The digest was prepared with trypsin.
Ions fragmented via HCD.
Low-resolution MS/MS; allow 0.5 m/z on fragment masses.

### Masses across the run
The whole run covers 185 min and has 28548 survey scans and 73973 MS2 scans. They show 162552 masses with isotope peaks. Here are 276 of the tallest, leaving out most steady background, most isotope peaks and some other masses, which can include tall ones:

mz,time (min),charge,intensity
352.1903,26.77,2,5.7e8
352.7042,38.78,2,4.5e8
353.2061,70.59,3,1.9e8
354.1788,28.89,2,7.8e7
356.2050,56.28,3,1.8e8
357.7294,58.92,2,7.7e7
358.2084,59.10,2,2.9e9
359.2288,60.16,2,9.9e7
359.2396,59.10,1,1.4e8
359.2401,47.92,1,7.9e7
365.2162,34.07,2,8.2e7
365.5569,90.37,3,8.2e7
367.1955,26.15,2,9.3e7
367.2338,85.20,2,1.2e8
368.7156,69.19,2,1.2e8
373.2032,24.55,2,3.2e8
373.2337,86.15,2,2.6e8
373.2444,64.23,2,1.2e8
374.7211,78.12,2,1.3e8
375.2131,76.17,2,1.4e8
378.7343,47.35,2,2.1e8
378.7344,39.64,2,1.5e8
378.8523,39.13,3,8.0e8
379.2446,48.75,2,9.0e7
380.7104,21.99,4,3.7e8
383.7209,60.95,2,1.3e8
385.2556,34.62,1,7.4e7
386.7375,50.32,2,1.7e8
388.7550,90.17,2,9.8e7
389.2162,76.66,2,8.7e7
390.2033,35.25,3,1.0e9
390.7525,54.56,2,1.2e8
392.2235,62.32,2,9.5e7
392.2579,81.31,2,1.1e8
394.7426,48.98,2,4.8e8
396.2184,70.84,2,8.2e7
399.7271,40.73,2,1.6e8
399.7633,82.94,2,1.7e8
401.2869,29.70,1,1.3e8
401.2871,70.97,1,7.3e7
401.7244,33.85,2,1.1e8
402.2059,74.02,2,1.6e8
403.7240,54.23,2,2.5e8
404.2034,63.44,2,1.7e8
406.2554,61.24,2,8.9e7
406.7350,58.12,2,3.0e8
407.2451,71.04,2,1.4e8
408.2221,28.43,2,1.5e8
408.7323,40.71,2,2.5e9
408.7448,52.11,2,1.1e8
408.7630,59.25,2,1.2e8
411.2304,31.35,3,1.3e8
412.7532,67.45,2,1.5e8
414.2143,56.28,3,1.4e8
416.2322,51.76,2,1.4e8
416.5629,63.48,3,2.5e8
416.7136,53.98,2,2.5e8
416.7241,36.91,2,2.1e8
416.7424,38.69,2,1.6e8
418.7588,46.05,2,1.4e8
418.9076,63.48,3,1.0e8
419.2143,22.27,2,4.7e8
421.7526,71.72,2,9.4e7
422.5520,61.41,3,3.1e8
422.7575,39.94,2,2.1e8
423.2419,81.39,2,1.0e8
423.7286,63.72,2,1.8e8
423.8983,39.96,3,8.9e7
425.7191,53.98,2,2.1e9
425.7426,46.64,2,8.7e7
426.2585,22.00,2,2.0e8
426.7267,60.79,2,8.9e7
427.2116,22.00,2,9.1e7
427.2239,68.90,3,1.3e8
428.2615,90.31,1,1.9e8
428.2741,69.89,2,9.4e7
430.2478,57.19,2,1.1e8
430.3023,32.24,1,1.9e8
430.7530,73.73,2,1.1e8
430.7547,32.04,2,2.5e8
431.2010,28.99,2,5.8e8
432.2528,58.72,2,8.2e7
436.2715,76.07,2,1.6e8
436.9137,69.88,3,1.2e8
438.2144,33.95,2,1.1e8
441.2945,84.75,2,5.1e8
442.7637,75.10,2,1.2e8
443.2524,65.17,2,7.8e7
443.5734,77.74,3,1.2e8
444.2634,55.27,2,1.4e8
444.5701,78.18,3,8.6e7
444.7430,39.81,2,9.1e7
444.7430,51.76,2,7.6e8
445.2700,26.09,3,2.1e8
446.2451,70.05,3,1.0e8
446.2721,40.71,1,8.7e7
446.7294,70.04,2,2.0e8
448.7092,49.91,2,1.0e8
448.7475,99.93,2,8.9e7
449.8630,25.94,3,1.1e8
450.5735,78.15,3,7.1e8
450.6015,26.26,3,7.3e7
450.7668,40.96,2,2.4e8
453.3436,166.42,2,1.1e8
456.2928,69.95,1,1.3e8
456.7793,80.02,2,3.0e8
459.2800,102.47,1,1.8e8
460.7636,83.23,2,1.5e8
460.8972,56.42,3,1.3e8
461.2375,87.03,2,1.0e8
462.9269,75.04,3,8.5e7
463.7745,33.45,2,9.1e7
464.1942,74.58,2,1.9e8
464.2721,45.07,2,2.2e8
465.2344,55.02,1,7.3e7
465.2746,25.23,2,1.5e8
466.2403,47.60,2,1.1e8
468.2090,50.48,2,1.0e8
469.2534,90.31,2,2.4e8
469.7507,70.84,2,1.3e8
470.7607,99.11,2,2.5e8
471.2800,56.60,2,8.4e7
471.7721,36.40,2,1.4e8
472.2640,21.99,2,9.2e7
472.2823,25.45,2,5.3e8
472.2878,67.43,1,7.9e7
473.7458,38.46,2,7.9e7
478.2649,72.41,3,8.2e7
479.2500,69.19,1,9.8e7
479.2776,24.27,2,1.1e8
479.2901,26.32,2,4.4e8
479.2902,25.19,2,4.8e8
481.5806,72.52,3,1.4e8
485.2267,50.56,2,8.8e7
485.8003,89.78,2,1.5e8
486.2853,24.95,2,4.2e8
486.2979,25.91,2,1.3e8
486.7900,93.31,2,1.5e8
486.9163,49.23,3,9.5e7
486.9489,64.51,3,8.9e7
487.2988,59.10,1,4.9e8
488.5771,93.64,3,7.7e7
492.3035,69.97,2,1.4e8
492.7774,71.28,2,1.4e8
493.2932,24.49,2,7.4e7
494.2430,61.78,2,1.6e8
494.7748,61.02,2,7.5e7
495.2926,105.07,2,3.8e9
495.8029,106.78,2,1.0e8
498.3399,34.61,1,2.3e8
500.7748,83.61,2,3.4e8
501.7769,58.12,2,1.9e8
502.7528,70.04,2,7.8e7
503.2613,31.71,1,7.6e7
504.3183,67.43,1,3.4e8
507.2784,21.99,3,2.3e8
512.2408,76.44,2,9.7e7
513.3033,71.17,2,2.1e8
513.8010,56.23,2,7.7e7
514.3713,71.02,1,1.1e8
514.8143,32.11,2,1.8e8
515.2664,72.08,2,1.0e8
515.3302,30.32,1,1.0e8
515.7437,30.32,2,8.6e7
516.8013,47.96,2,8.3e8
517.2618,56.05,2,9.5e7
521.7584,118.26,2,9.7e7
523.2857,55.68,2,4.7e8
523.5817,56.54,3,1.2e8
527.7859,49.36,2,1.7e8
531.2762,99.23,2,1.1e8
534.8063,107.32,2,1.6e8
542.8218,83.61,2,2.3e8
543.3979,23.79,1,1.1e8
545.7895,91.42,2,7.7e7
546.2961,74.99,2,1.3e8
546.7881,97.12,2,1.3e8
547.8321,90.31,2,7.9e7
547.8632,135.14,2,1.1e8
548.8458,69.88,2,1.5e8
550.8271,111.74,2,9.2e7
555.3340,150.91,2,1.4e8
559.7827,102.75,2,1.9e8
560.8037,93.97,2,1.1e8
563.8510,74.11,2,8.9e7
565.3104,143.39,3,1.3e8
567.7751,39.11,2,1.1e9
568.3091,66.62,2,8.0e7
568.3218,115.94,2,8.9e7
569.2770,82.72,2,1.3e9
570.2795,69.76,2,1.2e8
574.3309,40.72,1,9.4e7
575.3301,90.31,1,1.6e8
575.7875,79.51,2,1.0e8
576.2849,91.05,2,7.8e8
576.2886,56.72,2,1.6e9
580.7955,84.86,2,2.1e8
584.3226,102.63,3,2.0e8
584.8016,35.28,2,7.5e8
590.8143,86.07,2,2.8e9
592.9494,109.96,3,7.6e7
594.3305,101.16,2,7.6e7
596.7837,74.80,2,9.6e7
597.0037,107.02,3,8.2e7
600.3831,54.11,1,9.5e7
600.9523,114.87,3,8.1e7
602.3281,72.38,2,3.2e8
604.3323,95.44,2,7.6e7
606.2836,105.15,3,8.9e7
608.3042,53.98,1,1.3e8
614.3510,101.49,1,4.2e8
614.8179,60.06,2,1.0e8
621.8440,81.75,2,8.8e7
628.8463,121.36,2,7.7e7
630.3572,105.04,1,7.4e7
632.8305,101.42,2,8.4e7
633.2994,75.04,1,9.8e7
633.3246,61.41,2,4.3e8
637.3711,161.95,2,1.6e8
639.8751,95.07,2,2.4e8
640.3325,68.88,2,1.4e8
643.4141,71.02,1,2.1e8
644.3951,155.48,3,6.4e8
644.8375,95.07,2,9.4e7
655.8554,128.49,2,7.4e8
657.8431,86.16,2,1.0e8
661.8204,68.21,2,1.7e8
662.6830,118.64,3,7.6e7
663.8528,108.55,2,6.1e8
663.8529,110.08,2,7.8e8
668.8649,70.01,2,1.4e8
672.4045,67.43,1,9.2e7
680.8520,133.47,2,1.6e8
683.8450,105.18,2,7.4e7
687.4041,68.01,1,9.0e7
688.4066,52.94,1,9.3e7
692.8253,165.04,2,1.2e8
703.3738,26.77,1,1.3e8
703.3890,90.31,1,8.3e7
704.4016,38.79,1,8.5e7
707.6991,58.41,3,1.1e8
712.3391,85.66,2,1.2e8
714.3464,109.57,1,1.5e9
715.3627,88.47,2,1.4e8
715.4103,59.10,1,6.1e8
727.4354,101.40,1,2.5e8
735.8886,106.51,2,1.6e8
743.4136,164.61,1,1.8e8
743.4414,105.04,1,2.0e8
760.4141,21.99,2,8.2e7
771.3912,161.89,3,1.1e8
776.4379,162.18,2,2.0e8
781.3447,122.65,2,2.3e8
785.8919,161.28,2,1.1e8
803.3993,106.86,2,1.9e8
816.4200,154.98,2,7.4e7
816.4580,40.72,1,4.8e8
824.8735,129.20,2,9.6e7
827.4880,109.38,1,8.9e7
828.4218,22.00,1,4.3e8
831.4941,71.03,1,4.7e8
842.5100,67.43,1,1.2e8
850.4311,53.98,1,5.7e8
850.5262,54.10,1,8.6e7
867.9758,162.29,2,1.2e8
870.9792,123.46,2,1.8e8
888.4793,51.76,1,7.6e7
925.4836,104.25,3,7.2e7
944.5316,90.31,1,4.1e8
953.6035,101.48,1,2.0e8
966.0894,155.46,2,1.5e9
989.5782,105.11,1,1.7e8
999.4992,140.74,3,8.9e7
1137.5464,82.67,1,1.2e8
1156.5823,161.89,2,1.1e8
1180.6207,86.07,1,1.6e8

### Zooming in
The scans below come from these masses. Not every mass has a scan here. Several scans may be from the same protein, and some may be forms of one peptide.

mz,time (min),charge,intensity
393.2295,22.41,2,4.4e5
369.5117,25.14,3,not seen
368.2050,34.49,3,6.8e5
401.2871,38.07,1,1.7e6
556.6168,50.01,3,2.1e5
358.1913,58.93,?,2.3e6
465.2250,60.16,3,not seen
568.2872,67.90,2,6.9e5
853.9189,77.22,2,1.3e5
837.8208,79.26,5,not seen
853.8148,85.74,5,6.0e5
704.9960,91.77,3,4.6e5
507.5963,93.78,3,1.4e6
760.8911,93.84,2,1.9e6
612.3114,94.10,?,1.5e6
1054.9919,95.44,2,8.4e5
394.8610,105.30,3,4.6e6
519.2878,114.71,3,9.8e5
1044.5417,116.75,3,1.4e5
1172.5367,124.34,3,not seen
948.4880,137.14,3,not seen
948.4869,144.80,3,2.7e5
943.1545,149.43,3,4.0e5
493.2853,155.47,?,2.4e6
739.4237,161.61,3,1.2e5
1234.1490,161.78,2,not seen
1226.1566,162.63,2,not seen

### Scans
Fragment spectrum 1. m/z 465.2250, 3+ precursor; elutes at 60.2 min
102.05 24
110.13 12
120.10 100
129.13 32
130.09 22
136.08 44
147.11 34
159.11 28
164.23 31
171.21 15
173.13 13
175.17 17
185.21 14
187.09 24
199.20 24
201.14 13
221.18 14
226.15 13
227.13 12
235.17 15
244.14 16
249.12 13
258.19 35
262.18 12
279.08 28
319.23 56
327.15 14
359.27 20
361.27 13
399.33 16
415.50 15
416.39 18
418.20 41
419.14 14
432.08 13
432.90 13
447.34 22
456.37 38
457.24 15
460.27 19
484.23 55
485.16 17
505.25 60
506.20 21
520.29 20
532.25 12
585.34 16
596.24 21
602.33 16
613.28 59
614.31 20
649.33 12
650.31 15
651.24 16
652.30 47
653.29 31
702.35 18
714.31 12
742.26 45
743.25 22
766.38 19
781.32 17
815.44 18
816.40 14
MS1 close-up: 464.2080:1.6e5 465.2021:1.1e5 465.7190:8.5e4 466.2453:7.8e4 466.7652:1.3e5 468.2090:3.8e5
Fragment ions:
y1 +K: 147.11
y2 +D: 262.18
y3 +G: 319.23
y4 +V: 418.20
y5 +S: 505.25
y6 +F: 652.30
y7 +E: 781.32
y9^2 +EE: 520.29
b2 +RT: 258.19
b4 +PE: 484.23
b5 +E: 613.28
b6 +E: 742.26
y2-H2O: 244.14
b5-NH3: 596.24
a1 or y1-H2O: 129.13
a3 or y6^2: 327.15
immonium F: 120.10
y4+i: 419.14
b4+i: 485.16
y5+i: 506.20
b5+i: 614.31
b6+i: 743.25
Proposed peptide: RTPEEEFSVGDK, very high, 99%

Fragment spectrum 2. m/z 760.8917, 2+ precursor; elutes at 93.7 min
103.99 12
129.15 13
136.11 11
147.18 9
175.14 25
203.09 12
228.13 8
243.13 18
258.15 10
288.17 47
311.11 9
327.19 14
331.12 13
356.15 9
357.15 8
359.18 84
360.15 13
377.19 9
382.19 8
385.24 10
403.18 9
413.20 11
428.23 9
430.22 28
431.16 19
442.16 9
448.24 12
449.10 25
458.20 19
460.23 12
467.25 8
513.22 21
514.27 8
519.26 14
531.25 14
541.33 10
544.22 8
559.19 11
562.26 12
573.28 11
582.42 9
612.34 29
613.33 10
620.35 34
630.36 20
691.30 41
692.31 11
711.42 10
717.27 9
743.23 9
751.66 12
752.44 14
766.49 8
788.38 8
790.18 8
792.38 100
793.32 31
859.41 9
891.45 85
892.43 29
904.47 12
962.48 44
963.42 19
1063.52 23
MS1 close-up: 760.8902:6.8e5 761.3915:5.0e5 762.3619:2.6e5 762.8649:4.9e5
Fragment ions:
y1 +R: 175.14
y3 +SD: 377.19
y4 +A: 448.24
y5 +A: 519.26
y6 +T: 620.35
y7 +A: 691.30
y8 +T: 792.38
y9 +V: 891.45
y10 +A: 962.48
y11 +T: 1063.52
b3 +GVM: 288.17
b4 +A: 359.18
b5 +V: 458.20
b6 +T: 559.19
b7 +A: 630.36
b6-H2O: 541.33
b7-H2O: 612.34
b8-H2O: 711.42
a2: 129.15
a4: 331.12
a6: 531.25
a5 or y4-H2O: 430.22
immonium M: 103.99
b7-H2O+i: 613.33
y7+i: 692.31
y8+i: 793.32
y9+i: 892.43
y10+i: 963.42
Proposed peptide: GVMAVTAVTATAASDR, very high, 99%

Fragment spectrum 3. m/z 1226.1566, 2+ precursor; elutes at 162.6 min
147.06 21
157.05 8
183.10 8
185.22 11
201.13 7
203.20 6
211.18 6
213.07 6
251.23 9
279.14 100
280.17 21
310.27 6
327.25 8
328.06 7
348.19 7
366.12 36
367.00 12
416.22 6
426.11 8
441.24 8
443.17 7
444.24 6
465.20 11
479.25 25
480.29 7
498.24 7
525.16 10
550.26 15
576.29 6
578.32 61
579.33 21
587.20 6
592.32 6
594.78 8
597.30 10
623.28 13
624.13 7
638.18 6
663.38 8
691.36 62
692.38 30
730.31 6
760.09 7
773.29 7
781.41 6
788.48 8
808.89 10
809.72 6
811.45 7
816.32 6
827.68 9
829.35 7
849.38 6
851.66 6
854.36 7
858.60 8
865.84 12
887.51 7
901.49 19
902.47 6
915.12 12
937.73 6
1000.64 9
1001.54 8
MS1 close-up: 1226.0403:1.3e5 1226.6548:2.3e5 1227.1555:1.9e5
Fragment ions:
y2 +PY: 279.14
y6: 623.28
b2 +LH: 251.23
b4 +DL: 479.25
b5 +V: 578.32
b6 +L: 691.36
b7 +P: 788.48
b8 +L: 901.49
b9 +V: 1000.64
b11^2 +MG: 594.78
b17^2: 915.12
a5: 550.26
a6: 663.38
y3 or b3: 366.12
b4+i: 480.29
b5+i: 579.33
b6+i: 692.38
b8+i: 902.47
Proposed peptide: LHDLVLPLVMGVQQGEVLGSSPY, very high, 99%

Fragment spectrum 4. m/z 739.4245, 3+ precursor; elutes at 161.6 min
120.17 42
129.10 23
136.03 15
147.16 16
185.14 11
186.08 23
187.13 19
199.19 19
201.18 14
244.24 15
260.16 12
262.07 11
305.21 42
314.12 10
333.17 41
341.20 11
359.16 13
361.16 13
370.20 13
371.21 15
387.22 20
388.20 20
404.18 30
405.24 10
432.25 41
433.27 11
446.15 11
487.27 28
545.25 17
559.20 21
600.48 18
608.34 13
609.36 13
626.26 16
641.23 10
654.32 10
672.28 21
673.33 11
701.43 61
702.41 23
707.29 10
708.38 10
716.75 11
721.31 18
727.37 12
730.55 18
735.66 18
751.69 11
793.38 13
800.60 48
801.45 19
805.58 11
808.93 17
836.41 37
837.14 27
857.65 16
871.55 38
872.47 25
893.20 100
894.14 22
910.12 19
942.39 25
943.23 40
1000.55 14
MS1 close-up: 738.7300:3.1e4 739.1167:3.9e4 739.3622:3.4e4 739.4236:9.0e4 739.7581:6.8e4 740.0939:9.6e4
Fragment ions:
y1 +K: 147.16
y2 +L: 260.16
y3 +Q: 388.20
y4 +V: 487.27
y4^2: 244.24
y5 +L: 600.48
y6 +T: 701.43
y7 +V: 800.60
y8 +A: 871.55
y9 +E: 1000.55
y13^2: 735.66
y15^2 +SD: 836.41
y16^2 +I: 893.20
b2 +AG: 129.10
b3 +G: 186.08
b4 +F: 333.17
b5 +V: 432.25
b6 +I: 545.25
b16^2: 808.93
y3-H2O: 370.20
y3-NH3: 371.21
a5: 404.18
immonium F: 120.17
b5+i: 433.27
y6+i: 702.41
y7+i: 801.45
y8+i: 872.47
Proposed peptide: AGGFVISDDKILEAVTLVQLK, very high, 99%

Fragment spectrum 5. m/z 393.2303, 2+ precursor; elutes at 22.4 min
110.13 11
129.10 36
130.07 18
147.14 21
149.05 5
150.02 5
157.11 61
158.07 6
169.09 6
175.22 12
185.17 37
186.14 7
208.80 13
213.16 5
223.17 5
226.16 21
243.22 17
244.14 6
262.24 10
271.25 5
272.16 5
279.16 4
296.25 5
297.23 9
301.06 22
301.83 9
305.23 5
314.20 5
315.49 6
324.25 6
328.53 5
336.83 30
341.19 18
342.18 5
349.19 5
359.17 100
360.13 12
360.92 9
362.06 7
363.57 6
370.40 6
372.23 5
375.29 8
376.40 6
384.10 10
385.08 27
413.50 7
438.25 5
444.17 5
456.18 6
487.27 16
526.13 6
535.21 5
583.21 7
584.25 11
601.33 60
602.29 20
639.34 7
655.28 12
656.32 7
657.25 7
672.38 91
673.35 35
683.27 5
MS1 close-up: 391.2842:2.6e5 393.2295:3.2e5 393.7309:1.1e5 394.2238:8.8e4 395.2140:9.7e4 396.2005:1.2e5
Fragment ions:
y1 +K: 147.14
y2 +D: 262.24
y3 +P: 359.17
y4 +K: 487.27
y5 +N: 601.33
y6 +A: 672.38
y6^2: 336.83
b2 +LA: 185.17
b6: 639.34
y1-H2O: 129.10
y3-H2O: 341.19
a2: 157.11
a3: 271.25
precursor-H2O^2: 384.10
y3+i: 360.13
y5+i: 602.29
y6+i: 673.35
Proposed peptide: LANKPDK, very high, 99%

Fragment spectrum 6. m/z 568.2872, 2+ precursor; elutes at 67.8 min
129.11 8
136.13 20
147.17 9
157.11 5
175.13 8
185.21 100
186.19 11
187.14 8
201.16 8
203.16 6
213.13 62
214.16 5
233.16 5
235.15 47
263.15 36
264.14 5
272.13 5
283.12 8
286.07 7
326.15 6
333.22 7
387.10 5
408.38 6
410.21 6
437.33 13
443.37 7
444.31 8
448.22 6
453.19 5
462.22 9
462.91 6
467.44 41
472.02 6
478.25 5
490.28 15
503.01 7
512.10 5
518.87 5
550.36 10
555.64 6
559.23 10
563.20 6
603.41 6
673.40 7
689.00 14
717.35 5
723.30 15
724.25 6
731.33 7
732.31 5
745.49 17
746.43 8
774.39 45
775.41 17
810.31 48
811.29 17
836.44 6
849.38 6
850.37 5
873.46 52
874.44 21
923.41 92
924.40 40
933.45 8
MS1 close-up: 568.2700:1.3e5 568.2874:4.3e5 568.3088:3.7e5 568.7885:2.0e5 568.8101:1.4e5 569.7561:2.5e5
Fragment ions:
y1 +K: 147.17
y3 +SV: 333.22
y4 +D: 448.22
y5 +D: 563.20
y6 +C[Carbamidomethyl]: 723.30
y7 +S: 810.31
y8 +L: 923.41
y8^2: 462.22
b2 +IV: 213.13
b3 +L: 326.15
y1-H2O: 129.11
a2: 185.21
precursor-H2O^2: 559.23
y6+i: 724.25
y7+i: 811.29
y8+i: 924.40
Proposed peptide: IVLSC[Carbamidomethyl]DDSVK, very high, 99%

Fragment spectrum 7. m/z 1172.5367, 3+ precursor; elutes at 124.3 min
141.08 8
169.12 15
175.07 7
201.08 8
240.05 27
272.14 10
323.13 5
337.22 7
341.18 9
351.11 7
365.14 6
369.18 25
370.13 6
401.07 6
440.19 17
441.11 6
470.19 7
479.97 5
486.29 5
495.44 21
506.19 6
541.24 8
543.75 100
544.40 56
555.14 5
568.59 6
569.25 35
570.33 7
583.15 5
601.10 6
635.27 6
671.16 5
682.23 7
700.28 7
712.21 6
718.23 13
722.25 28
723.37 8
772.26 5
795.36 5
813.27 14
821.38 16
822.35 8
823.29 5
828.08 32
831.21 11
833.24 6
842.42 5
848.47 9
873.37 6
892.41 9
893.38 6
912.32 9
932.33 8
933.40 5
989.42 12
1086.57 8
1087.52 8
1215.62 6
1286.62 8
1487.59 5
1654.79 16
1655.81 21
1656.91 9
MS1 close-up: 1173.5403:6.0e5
Fragment ions:
y1 +R: 175.07
y4 +TTE: 506.19
y5 +E: 635.27
y6 +S: 722.25
y7 +V: 821.38
y8 +A: 892.41
y10 +PP: 1086.57
y10^2: 543.75
y12 +AE: 1286.62
y16: 1654.79
y16^2: 828.08
b7: 718.23
b8 +L: 831.21
b9 +T: 932.33
b2-H2O: 141.08
b6-H2O: 601.10
b7-H2O: 700.28
b8-H2O: 813.27
y9^2 or b10^2: 495.44
b10 or y9: 989.42
y6+i: 723.37
y7+i: 822.35
y8+i: 893.38
b9+i: 933.40
Proposed peptide: GTTEDDVLTGQVEEQC[Carbamidomethyl]VPAAEAEPPAVSETTER, high, 90%

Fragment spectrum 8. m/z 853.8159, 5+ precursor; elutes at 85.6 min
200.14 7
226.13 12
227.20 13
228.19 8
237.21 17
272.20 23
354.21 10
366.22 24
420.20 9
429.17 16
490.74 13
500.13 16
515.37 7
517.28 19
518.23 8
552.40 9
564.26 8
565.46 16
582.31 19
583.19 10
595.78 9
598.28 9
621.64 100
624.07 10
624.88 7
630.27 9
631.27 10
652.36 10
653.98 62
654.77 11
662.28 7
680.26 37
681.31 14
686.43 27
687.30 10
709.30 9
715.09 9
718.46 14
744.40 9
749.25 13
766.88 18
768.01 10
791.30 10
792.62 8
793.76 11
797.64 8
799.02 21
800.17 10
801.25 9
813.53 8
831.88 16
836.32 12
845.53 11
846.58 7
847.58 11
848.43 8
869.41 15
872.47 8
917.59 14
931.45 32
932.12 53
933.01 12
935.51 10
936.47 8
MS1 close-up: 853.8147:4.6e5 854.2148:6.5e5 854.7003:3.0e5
Fragment ions:
y2 +PR: 272.20
y6: 680.26
y12^2: 653.98
b2 +VH: 237.21
b3 +E: 366.22
b7: 845.53
b13^2: 715.09
b15^2 +PA: 799.02
b16^2 +P: 847.58
b18^2 +PA: 931.45
y6-H3PO4: 582.31
y6-H2O: 662.28
y7-NH3: 791.30
y9-H3PO4: 935.51
y6+i: 681.31
b7+i: 846.58
Proposed peptide: VHEPPREDAAPTKPAPPAPPPPQNLQPESDAPQQPGSS[Phospho]PR, moderate, 80%; else VHEPPREDAAPTKPAPPAPPPPQNLQPESDAPQQPGS[Phospho]SPR, very low, 15%

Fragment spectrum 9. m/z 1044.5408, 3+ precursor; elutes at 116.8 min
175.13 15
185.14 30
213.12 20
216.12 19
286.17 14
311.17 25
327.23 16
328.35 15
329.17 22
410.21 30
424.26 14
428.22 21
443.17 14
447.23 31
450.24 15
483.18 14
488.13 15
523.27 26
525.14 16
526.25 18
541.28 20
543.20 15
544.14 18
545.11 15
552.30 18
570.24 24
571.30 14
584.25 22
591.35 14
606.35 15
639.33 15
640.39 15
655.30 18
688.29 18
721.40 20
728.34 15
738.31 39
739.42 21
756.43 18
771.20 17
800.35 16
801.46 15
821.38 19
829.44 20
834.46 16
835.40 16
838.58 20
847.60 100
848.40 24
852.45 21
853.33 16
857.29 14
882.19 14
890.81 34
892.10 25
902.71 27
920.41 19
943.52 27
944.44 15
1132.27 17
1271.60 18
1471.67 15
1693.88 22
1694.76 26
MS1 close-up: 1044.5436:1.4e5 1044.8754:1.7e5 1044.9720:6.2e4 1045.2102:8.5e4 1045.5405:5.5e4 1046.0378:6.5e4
Fragment ions:
y1 +R: 175.13
y4 +GSQ: 447.23
y5 +H: 584.25
y6 +A: 655.30
y8 +SS: 829.44
y9 +N: 943.52
y17: 1693.88
y17^2: 847.60
y18^2 +S: 890.81
y23^2: 1132.27
b2 +LV: 213.12
b3 +N: 327.23
b4 +T: 428.22
b5 +L: 541.28
b7 +NT: 756.43
y2-NH3: 286.17
y17-H2O^2: 838.58
b4-H2O: 410.21
b5-H2O: 523.27
b7-H2O: 738.31
b8-NH3: 852.45
a2: 185.14
y9+i: 944.44
y17+i: 1694.76
Proposed peptide: LVNTLNTIPSLGQSPGPVVVSN[Deamidated]NSSAHGSQR, low, 45%; else LVNTLNTIPSLGQSPGPVVVSNN[Deamidated]SSAHGSQR, low, 45%

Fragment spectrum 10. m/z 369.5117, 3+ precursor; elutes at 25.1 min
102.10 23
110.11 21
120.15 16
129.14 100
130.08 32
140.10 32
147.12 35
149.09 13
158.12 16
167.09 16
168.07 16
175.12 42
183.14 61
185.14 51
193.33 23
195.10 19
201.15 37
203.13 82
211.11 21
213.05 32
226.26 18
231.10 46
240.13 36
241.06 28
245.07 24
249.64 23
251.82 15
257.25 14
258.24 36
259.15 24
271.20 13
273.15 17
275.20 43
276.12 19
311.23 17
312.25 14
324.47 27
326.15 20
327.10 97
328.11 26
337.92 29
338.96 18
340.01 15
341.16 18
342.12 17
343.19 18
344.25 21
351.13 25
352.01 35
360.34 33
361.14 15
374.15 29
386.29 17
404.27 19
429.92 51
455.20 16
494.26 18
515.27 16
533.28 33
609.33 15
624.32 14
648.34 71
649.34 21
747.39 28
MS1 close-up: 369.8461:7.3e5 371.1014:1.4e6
Fragment ions:
y1 +K: 147.12
y2 +K: 275.20
y3 +E: 404.27
y4 +E: 533.28
y5 +D: 648.34
y6 +V: 747.39
y6^2: 374.15
b2 +TE: 231.10
b6^2: 352.01
y1-H2O: 129.14
y2-H2O: 257.25
b2-H2O: 213.05
a2: 203.13
y5+i: 649.34
Proposed peptide: TEEVDEEKK, very high, 99%

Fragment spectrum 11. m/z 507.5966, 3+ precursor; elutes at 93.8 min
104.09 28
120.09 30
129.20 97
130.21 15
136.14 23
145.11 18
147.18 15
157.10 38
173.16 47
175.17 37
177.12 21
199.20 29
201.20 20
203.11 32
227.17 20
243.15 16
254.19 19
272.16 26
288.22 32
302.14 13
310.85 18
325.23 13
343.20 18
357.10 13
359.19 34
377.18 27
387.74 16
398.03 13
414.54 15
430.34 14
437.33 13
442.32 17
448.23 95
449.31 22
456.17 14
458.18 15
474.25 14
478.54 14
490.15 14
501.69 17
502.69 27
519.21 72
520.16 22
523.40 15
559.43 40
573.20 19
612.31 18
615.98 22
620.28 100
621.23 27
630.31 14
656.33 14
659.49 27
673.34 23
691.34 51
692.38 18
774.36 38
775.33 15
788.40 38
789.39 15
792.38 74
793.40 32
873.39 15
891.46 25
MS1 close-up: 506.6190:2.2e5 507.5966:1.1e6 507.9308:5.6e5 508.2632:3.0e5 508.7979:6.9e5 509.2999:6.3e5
Same neutral mass as scan 2, at another charge and at about the same time. Shared peaks include that scan's y1, y3, y4, y5, y6, y7, y8 and y9.
Fragment ions:
y1 +R: 175.17
y3 +SD: 377.18
y4 +A: 448.23
y5 +A: 519.21
y6 +T: 620.28
y6^2: 310.85
y7 +A: 691.34
y8 +T: 792.38
y9 +V: 891.46
b2 +GV: 157.10
b3 +M: 288.22
b4 +A: 359.19
b5 +V: 458.18
b6 +T: 559.43
b7 +A: 630.31
y2-H2O: 272.16
y7-H2O: 673.34
b7-H2O: 612.31
b10-H2O^2: 442.32
a2: 129.20
immonium M: 104.09
y4+i: 449.31
y5+i: 520.16
y6+i: 621.23
y7+i: 692.38
y8+i: 793.40
Proposed peptide: GVMAVTAVTATAASDR, very high, 99%

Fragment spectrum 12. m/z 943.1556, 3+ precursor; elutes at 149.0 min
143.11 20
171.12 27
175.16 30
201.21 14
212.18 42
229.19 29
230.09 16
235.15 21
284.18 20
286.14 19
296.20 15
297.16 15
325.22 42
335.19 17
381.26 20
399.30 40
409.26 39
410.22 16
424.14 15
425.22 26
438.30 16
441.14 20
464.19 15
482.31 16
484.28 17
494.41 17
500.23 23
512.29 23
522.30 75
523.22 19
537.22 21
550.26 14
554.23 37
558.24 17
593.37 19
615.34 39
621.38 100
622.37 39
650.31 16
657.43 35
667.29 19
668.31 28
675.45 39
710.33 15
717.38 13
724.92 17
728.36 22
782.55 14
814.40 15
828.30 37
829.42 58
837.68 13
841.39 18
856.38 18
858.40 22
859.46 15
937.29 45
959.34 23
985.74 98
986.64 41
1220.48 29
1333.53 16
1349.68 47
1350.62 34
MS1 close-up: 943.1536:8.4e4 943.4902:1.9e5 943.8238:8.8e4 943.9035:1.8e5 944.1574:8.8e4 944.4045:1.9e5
Fragment ions:
y1 +R: 175.16
y5: 615.34
y13: 1349.68
y13^2: 675.45
y14^2 +V: 724.92
y19^2: 985.74
y19^3: 657.43
b2 +GI: 171.12
b3 +I: 284.18
b4 +D: 399.30
b5 +L: 512.29
b8 +TNM: 858.40
y4-H2O: 500.23
b4-H2O: 381.26
b5-H2O: 494.41
b7-NH3: 710.33
b8-NH3: 841.39
b8+i: 859.46
y13+i: 1350.62
Proposed peptide: GIIDLTNMPPTILVPHPGGTSTPPMDR, high, 90%

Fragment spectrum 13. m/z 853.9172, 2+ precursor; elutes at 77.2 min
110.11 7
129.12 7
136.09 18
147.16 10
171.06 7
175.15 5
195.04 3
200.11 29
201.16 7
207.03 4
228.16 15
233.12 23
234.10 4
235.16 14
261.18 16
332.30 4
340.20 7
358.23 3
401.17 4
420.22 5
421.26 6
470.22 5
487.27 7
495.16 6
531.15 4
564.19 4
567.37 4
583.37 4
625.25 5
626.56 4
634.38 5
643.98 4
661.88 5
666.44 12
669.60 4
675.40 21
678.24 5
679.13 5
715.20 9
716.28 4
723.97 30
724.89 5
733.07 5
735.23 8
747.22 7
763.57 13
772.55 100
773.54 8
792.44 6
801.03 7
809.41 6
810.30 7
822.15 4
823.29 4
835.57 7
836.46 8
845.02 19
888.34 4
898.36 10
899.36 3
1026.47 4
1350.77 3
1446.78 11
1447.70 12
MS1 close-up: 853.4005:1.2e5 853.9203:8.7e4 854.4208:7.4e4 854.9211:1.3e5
Fragment ions:
y1 +R: 175.15
y4 +PNT: 487.27
y5 +F: 634.38
y6 +T: 735.23
y7 +Y: 898.36
y8 +Q: 1026.47
y11^2 +HSV: 675.40
y12 +P: 1446.78
y12^2: 723.97
y13^2 +P: 772.55
b2 +YP: 261.18
b3 +P: 358.23
b4 +H: 495.16
b7 +SVQ: 809.41
y4-NH3: 470.22
y11-H2O^2: 666.44
y13-H2O^2: 763.57
b3-H2O: 340.20
b5-H2O: 564.19
b7-NH3: 792.44
a2: 233.12
precursor-H2O^2: 845.02
immonium H: 110.11
y7+i: 899.36
y12+i: 1447.70
Proposed peptide: YPPHSVQYTFPNTR, very high, 99%

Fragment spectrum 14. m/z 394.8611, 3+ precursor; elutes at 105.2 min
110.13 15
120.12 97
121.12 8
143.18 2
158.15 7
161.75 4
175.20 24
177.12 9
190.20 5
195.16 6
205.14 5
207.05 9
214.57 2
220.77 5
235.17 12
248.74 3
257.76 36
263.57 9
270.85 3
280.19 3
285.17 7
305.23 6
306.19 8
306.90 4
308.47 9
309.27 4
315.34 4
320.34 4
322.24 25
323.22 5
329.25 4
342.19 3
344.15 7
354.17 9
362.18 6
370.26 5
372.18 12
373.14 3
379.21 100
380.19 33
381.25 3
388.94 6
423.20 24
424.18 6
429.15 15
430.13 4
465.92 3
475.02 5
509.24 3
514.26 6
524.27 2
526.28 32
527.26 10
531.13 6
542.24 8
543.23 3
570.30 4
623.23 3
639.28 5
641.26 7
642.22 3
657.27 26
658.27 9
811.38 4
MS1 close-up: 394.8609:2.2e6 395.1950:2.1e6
Fragment ions:
y1 +R: 175.20
y2 +F: 322.24
y3 +G: 379.21
y4 +F: 526.28
y5 +D: 641.26
y7 +GL: 811.38
b2 +SF: 235.17
b3 +H: 372.18
b4 +G: 429.15
b5 +L: 542.24
b6 +D: 657.27
b6^2: 329.25
y3-NH3: 362.18
y4-NH3: 509.24
b3-H2O: 354.17
b5-H2O: 524.27
b6-H2O: 639.28
a2: 207.05
a3: 344.15
immonium H: 110.13
immonium F: 120.12
b3+i: 373.14
y3+i: 380.19
b4+i: 430.13
y4+i: 527.26
b5+i: 543.23
y5+i: 642.22
b6+i: 658.27
Proposed peptide: SFHGLDFGFR, very high, 99%

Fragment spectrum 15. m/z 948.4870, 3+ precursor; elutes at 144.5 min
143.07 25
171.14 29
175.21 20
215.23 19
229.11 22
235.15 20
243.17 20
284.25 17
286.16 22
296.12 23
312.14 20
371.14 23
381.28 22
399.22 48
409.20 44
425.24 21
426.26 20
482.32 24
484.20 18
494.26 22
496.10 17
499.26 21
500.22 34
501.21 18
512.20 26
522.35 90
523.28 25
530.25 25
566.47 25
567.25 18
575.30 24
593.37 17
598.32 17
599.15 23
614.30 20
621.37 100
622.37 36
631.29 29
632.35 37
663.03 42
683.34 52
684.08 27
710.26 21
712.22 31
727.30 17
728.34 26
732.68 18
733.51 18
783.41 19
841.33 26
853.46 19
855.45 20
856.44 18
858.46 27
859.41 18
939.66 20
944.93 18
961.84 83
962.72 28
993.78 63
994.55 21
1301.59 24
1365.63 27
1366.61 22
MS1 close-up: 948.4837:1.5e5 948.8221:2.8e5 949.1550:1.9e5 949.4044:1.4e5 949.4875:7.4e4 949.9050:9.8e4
Relative to scan 12, this peptide measures about 15.99 Da heavier. Recurring here: scan 12's b2, b3, b4, b5, b8 and y1. Shifted by that mass, divided by the ion's charge: scan 12's y5 to 631.29, y13 to 1365.63, y13^2 to 683.34, y19^2 to 993.78, y19^3 to 663.03.
Fragment ions:
y1 +R: 175.21
y5: 631.29
y11^2: 566.47
y13 +PH: 1365.63
y13^2: 683.34
y17^3: 598.32
y18^2 +P: 944.93
y19^2 +P: 993.78
y19^3: 663.03
b2 +GI: 171.14
b3 +I: 284.25
b4 +D: 399.22
b5 +L: 512.20
b7 +TN: 727.30
b8 +M: 858.46
y5-NH3: 614.30
b4-H2O: 381.28
b5-H2O: 494.26
a2 or b3^2: 143.07
b8+i: 859.41
y13+i: 1366.61
Proposed peptide: GIIDLTNMPPTILVPHPGGTSTPPM[Oxidation]DR, very high, 99%

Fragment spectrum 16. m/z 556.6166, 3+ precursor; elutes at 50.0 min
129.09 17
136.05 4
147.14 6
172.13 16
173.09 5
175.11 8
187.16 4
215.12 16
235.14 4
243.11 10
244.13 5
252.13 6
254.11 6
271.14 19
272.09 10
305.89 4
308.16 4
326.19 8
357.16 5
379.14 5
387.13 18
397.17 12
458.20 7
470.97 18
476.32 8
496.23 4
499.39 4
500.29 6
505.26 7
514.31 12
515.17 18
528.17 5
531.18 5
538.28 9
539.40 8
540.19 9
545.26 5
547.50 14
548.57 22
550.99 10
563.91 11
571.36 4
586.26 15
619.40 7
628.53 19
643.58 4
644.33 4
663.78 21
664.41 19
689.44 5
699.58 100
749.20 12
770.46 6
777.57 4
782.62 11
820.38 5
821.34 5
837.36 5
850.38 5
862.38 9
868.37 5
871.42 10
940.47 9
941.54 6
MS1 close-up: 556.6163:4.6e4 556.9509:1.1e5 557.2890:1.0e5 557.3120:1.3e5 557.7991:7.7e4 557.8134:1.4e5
Fragment ions:
y1 +R: 175.11
y4 +ENP: 515.17
y5 +E: 644.33
y8 +PAK: 940.47
y8^2: 470.97
y10^2 +VS: 563.91
y11^2 +E: 628.53
y12^2 +A: 663.78
y13^2 +A: 699.58
y14^2 +V: 749.20
y15^2 +G: 777.57
b2 +NG: 172.13
b3 +V: 271.14
a3: 243.11
y9^2 or a6: 514.31
y8+i: 941.54
Proposed peptide: NGVAAEVSPAKEENPR, very high, 99%

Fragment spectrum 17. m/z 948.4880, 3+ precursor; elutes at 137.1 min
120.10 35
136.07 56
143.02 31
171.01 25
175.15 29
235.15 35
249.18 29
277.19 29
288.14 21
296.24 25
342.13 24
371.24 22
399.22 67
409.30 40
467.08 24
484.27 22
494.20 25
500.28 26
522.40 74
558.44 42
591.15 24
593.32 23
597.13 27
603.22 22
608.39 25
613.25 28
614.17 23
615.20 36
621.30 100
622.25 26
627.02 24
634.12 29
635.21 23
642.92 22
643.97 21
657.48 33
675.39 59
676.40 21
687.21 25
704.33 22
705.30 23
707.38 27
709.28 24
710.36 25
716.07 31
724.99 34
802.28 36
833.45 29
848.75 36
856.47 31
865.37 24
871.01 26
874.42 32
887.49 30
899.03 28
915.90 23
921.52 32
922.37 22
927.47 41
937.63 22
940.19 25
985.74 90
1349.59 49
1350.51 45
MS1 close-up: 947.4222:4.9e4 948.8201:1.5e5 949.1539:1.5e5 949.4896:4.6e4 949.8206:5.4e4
Same precursor as scan 15, but 7 min earlier. A modification may sit on another residue here, which would move the fragments between the two sites. Recurring here: scan 15's b2, b4 and y1.
Fragment ions:
y1 +R: 175.15
y5: 615.20
y11^2: 558.44
y12^2 +H: 627.02
y13 +P: 1349.59
y13^2: 675.39
y14^2 +V: 724.99
y19^2: 985.74
y19^3: 657.48
b2 +GI: 171.01
b4 +ID: 399.22
b6 +LT: 613.25
b8 +NM[Oxidation]: 874.42
b16^2: 865.37
y4-H2O: 500.28
b5-H2O: 494.20
b7-H2O: 709.28
b7-NH3: 710.36
a2: 143.02
a4: 371.24
a5: 484.27
y13+i: 1350.51
Proposed peptide: GIIDLTNM[Oxidation]PPTILVPHPGGTSTPPMDR, high, 90%

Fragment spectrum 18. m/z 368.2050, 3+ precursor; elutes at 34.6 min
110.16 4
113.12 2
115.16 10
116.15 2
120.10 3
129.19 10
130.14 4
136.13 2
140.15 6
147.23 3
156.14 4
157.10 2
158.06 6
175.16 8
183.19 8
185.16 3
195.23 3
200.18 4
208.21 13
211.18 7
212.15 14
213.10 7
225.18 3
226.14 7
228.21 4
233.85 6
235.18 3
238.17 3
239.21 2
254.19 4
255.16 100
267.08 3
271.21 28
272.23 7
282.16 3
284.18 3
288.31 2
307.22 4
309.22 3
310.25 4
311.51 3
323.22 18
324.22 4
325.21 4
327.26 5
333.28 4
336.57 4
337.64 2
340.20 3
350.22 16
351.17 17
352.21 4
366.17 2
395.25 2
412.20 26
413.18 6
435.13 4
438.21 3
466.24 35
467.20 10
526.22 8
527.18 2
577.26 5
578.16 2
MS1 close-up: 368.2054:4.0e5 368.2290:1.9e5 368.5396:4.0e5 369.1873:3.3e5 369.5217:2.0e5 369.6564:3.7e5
Fragment ions:
y1 +R: 175.16
y4 +PPP: 466.24
b2 +KA: 200.18
b4 +PD: 412.20
b5^2 +P: 255.16
y3-H2O: 351.17
b4+i: 413.18
y4+i: 467.20
Proposed peptide: KAPDPQPPPR, very high, 99%

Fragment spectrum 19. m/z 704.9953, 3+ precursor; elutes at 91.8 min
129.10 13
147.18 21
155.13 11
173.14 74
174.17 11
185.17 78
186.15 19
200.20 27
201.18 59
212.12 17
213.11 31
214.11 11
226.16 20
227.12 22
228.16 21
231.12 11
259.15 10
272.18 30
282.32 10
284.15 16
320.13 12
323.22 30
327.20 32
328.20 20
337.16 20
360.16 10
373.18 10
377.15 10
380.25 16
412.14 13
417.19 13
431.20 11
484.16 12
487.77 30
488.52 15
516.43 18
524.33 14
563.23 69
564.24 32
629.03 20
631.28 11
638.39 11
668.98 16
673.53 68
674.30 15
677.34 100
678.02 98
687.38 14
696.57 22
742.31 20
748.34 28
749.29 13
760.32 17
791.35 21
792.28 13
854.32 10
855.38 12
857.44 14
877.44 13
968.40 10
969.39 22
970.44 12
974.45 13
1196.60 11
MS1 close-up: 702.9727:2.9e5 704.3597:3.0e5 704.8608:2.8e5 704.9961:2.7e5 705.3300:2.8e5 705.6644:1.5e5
Fragment ions:
y1 +K: 147.18
y2 +W[Trp->Kynurenin]: 337.16
y4 +PE: 563.23
y4^2: 282.32
y6 +GQ: 748.34
y7 +E: 877.44
y8 +P: 974.45
y8^2: 487.77
y9^2 +G: 516.43
y11^2 +PQ: 629.03
y12^2 +P: 677.34
b2 +SL: 201.18
b3 +A: 272.18
b4 +T: 373.18
b6 +EE: 631.28
b7 +E: 760.32
b8 +P: 857.44
y1-H2O: 129.10
y2-NH3: 320.13
b5-H2O: 484.16
a2: 173.14
b7-H2O or y13^2: 742.31
y4+i: 564.24
y6+i: 749.29
Proposed peptide: SLATEEEPPQGPEGQPEW[Trp->Kynurenin]K, high, 90%

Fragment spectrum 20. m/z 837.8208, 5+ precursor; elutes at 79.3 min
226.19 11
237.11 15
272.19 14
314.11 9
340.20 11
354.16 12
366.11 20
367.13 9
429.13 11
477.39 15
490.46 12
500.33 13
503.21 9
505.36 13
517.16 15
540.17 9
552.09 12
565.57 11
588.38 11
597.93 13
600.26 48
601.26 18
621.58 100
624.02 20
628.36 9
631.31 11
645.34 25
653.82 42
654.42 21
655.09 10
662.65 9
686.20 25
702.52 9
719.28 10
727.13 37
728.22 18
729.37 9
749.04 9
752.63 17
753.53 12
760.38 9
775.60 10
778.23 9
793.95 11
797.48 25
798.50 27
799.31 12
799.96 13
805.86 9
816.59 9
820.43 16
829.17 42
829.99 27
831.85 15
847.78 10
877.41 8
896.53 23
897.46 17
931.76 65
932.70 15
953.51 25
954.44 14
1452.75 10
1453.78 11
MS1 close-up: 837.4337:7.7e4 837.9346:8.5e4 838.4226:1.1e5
Fragment ions:
y2 +PR: 272.19
y5 +GSS: 503.21
y6 +P: 600.26
y9 +PQQ: 953.51
y9^2: 477.39
y14: 1452.75
y14^2: 727.13
b2 +VH: 237.11
b3 +E: 366.11
b18^2: 931.76
y4-NH3 or y8^2: 429.13
y6+i: 601.26
y9+i: 954.44
Proposed peptide: VHEPPREDAAPTKPAPPAPPPPQNLQPESDAPQQPGSSPR, high, 90%

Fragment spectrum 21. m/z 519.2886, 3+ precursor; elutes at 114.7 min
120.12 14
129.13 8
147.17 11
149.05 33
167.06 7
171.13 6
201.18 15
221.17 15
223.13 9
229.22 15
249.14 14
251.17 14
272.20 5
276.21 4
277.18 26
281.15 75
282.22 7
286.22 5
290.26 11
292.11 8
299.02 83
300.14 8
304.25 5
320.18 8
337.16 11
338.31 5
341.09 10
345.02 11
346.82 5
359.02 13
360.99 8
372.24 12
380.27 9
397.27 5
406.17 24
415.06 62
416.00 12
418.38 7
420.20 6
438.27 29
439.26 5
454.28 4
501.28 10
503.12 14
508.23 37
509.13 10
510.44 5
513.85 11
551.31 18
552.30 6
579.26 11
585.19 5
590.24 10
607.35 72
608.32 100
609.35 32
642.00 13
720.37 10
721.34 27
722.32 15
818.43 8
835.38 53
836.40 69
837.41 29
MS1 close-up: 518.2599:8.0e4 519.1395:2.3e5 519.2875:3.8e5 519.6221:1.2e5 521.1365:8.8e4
Fragment ions:
y1 +K: 147.17
y2 +W[Trp->Kynurenin]: 337.16
y3 +T: 438.27
y4 +L: 551.31
y4^2: 276.21
y5 +G: 608.32
y6 +L: 721.34
y7 +D: 836.40
b2 +LH: 251.17
b3 +E: 380.27
b4 +Q: 508.23
b5 +V: 607.35
b5^2: 304.25
b6 +L: 720.37
b7 +D: 835.38
b7^2: 418.38
b9^2 +LG: 503.12
y1-H2O: 129.13
y2-NH3: 320.18
y3-H2O: 420.20
a2: 223.13
a5: 579.26
b5-NH3 or y5-H2O: 590.24
y7-H2O or b7-NH3: 818.43
y3+i: 439.26
b4+i: 509.13
y4+i: 552.30
y5+i: 609.35
y6+i: 722.32
y7+i: 837.41
Proposed peptide: LHEQVLDLGLTW[Trp->Kynurenin]K, high, 90%

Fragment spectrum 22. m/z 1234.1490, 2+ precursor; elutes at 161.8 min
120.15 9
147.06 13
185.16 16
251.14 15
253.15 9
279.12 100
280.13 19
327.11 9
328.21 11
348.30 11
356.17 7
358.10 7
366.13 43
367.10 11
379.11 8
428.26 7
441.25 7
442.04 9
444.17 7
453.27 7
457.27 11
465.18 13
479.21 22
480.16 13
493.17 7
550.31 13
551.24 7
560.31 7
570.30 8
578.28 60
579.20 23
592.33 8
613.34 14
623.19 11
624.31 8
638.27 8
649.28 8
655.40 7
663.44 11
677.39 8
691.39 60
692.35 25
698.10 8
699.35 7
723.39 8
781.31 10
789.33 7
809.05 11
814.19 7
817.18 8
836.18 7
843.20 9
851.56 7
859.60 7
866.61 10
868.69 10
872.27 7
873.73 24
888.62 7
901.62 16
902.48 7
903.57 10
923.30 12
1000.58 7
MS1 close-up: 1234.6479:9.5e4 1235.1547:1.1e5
Against scan 3, this peptide measures about 15.98 Da heavier. Recurring here: scan 3's b2, b4, b5, b6, b8, b9, y2 and y6.
Fragment ions:
y2 +PY: 279.12
y4 +SS: 453.27
y6 +LG: 623.19
y8 +EV: 851.56
b2 +LH: 251.14
b4 +DL: 479.21
b5 +V: 578.28
b6 +L: 691.39
b8 +PL: 901.62
b9 +V: 1000.58
b15^2: 809.05
y5-NH3: 493.17
b5-H2O: 560.31
a5: 550.31
a6: 663.44
y3 or b3: 366.13
b5+i: 579.20
b6+i: 692.35
b8+i: 902.48
Proposed peptide: LHDLVLPLVM[Oxidation]GVQQGEVLGSSPY, very high, 99%

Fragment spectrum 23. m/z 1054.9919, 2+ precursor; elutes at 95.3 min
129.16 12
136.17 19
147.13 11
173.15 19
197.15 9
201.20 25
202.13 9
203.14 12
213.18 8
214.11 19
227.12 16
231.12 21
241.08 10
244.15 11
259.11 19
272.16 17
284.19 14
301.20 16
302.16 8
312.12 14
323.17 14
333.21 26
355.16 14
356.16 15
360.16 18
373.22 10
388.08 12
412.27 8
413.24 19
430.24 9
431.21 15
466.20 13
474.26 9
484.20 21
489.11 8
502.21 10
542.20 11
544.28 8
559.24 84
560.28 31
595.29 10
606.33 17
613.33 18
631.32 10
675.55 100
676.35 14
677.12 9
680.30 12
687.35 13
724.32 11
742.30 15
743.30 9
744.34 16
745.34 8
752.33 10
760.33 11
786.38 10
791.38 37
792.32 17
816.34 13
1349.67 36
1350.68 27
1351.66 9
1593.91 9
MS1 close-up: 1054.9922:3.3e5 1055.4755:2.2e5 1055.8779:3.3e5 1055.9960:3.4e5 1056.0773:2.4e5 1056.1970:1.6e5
Against scan 19, this peptide measures about 3.99 Da lighter. Shared peaks include scan 19's b2, b3, b4, b6, b7 and y1. Moved by the same mass, divided by the ion's charge: scan 19's y2 to 333.21, y4 to 559.24, y6 to 744.34, y12^2 to 675.55.
Fragment ions:
y1 +K: 147.13
y2 +W: 333.21
y4 +PE: 559.24
y5 +Q: 687.35
y6 +G: 744.34
y12: 1349.67
y12^2: 675.55
b2 +SL: 201.20
b3 +A: 272.16
b4 +T: 373.22
b5 +E: 502.21
b6 +E: 631.32
b7 +E: 760.33
y1-H2O: 129.16
b4-H2O: 355.16
b5-H2O: 484.20
b6-H2O: 613.33
b7-H2O: 742.30
a2: 173.15
a3: 244.15
a5: 474.26
y4+i: 560.28
b7-H2O+i: 743.30
y6+i: 745.34
y12+i: 1350.68
Proposed peptide: SLATEEEPPQGPEGQPEWK, very high, 99%

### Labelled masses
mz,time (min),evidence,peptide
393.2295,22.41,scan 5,LANKPDK
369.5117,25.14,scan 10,TEEVDEEKK
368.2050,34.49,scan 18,KAPDPQPPPR
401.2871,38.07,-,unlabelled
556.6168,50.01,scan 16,NGVAAEVSPAKEENPR
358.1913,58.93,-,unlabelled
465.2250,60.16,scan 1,RTPEEEFSVGDK
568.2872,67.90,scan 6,IVLSC[Carbamidomethyl]DDSVK
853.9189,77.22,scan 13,YPPHSVQYTFPNTR
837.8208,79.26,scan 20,VHEPPREDAAPTKPAPPAPPPPQNLQPESDAPQQPGSSPR
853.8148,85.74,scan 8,VHEPPREDAAPTKPAPPAPPPPQNLQPESDAPQQPGSS[Phospho]PR (site uncertain)
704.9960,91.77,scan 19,SLATEEEPPQGPEGQPEW[Trp->Kynurenin]K
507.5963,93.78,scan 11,GVMAVTAVTATAASDR
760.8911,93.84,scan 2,GVMAVTAVTATAASDR
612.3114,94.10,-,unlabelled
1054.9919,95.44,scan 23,SLATEEEPPQGPEGQPEWK
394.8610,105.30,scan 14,SFHGLDFGFR
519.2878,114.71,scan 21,LHEQVLDLGLTW[Trp->Kynurenin]K
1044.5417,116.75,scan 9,LVNTLNTIPSLGQSPGPVVVSN[Deamidated]NSSAHGSQR (site uncertain)
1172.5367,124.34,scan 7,GTTEDDVLTGQVEEQC[Carbamidomethyl]VPAAEAEPPAVSETTER
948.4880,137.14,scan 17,GIIDLTNM[Oxidation]PPTILVPHPGGTSTPPMDR
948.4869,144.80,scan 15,GIIDLTNMPPTILVPHPGGTSTPPM[Oxidation]DR
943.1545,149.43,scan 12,GIIDLTNMPPTILVPHPGGTSTPPMDR
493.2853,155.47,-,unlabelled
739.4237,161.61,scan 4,AGGFVISDDKILEAVTLVQLK
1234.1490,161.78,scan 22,LHDLVLPLVM[Oxidation]GVQQGEVLGSSPY
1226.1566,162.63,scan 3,LHDLVLPLVMGVQQGEVLGSSPY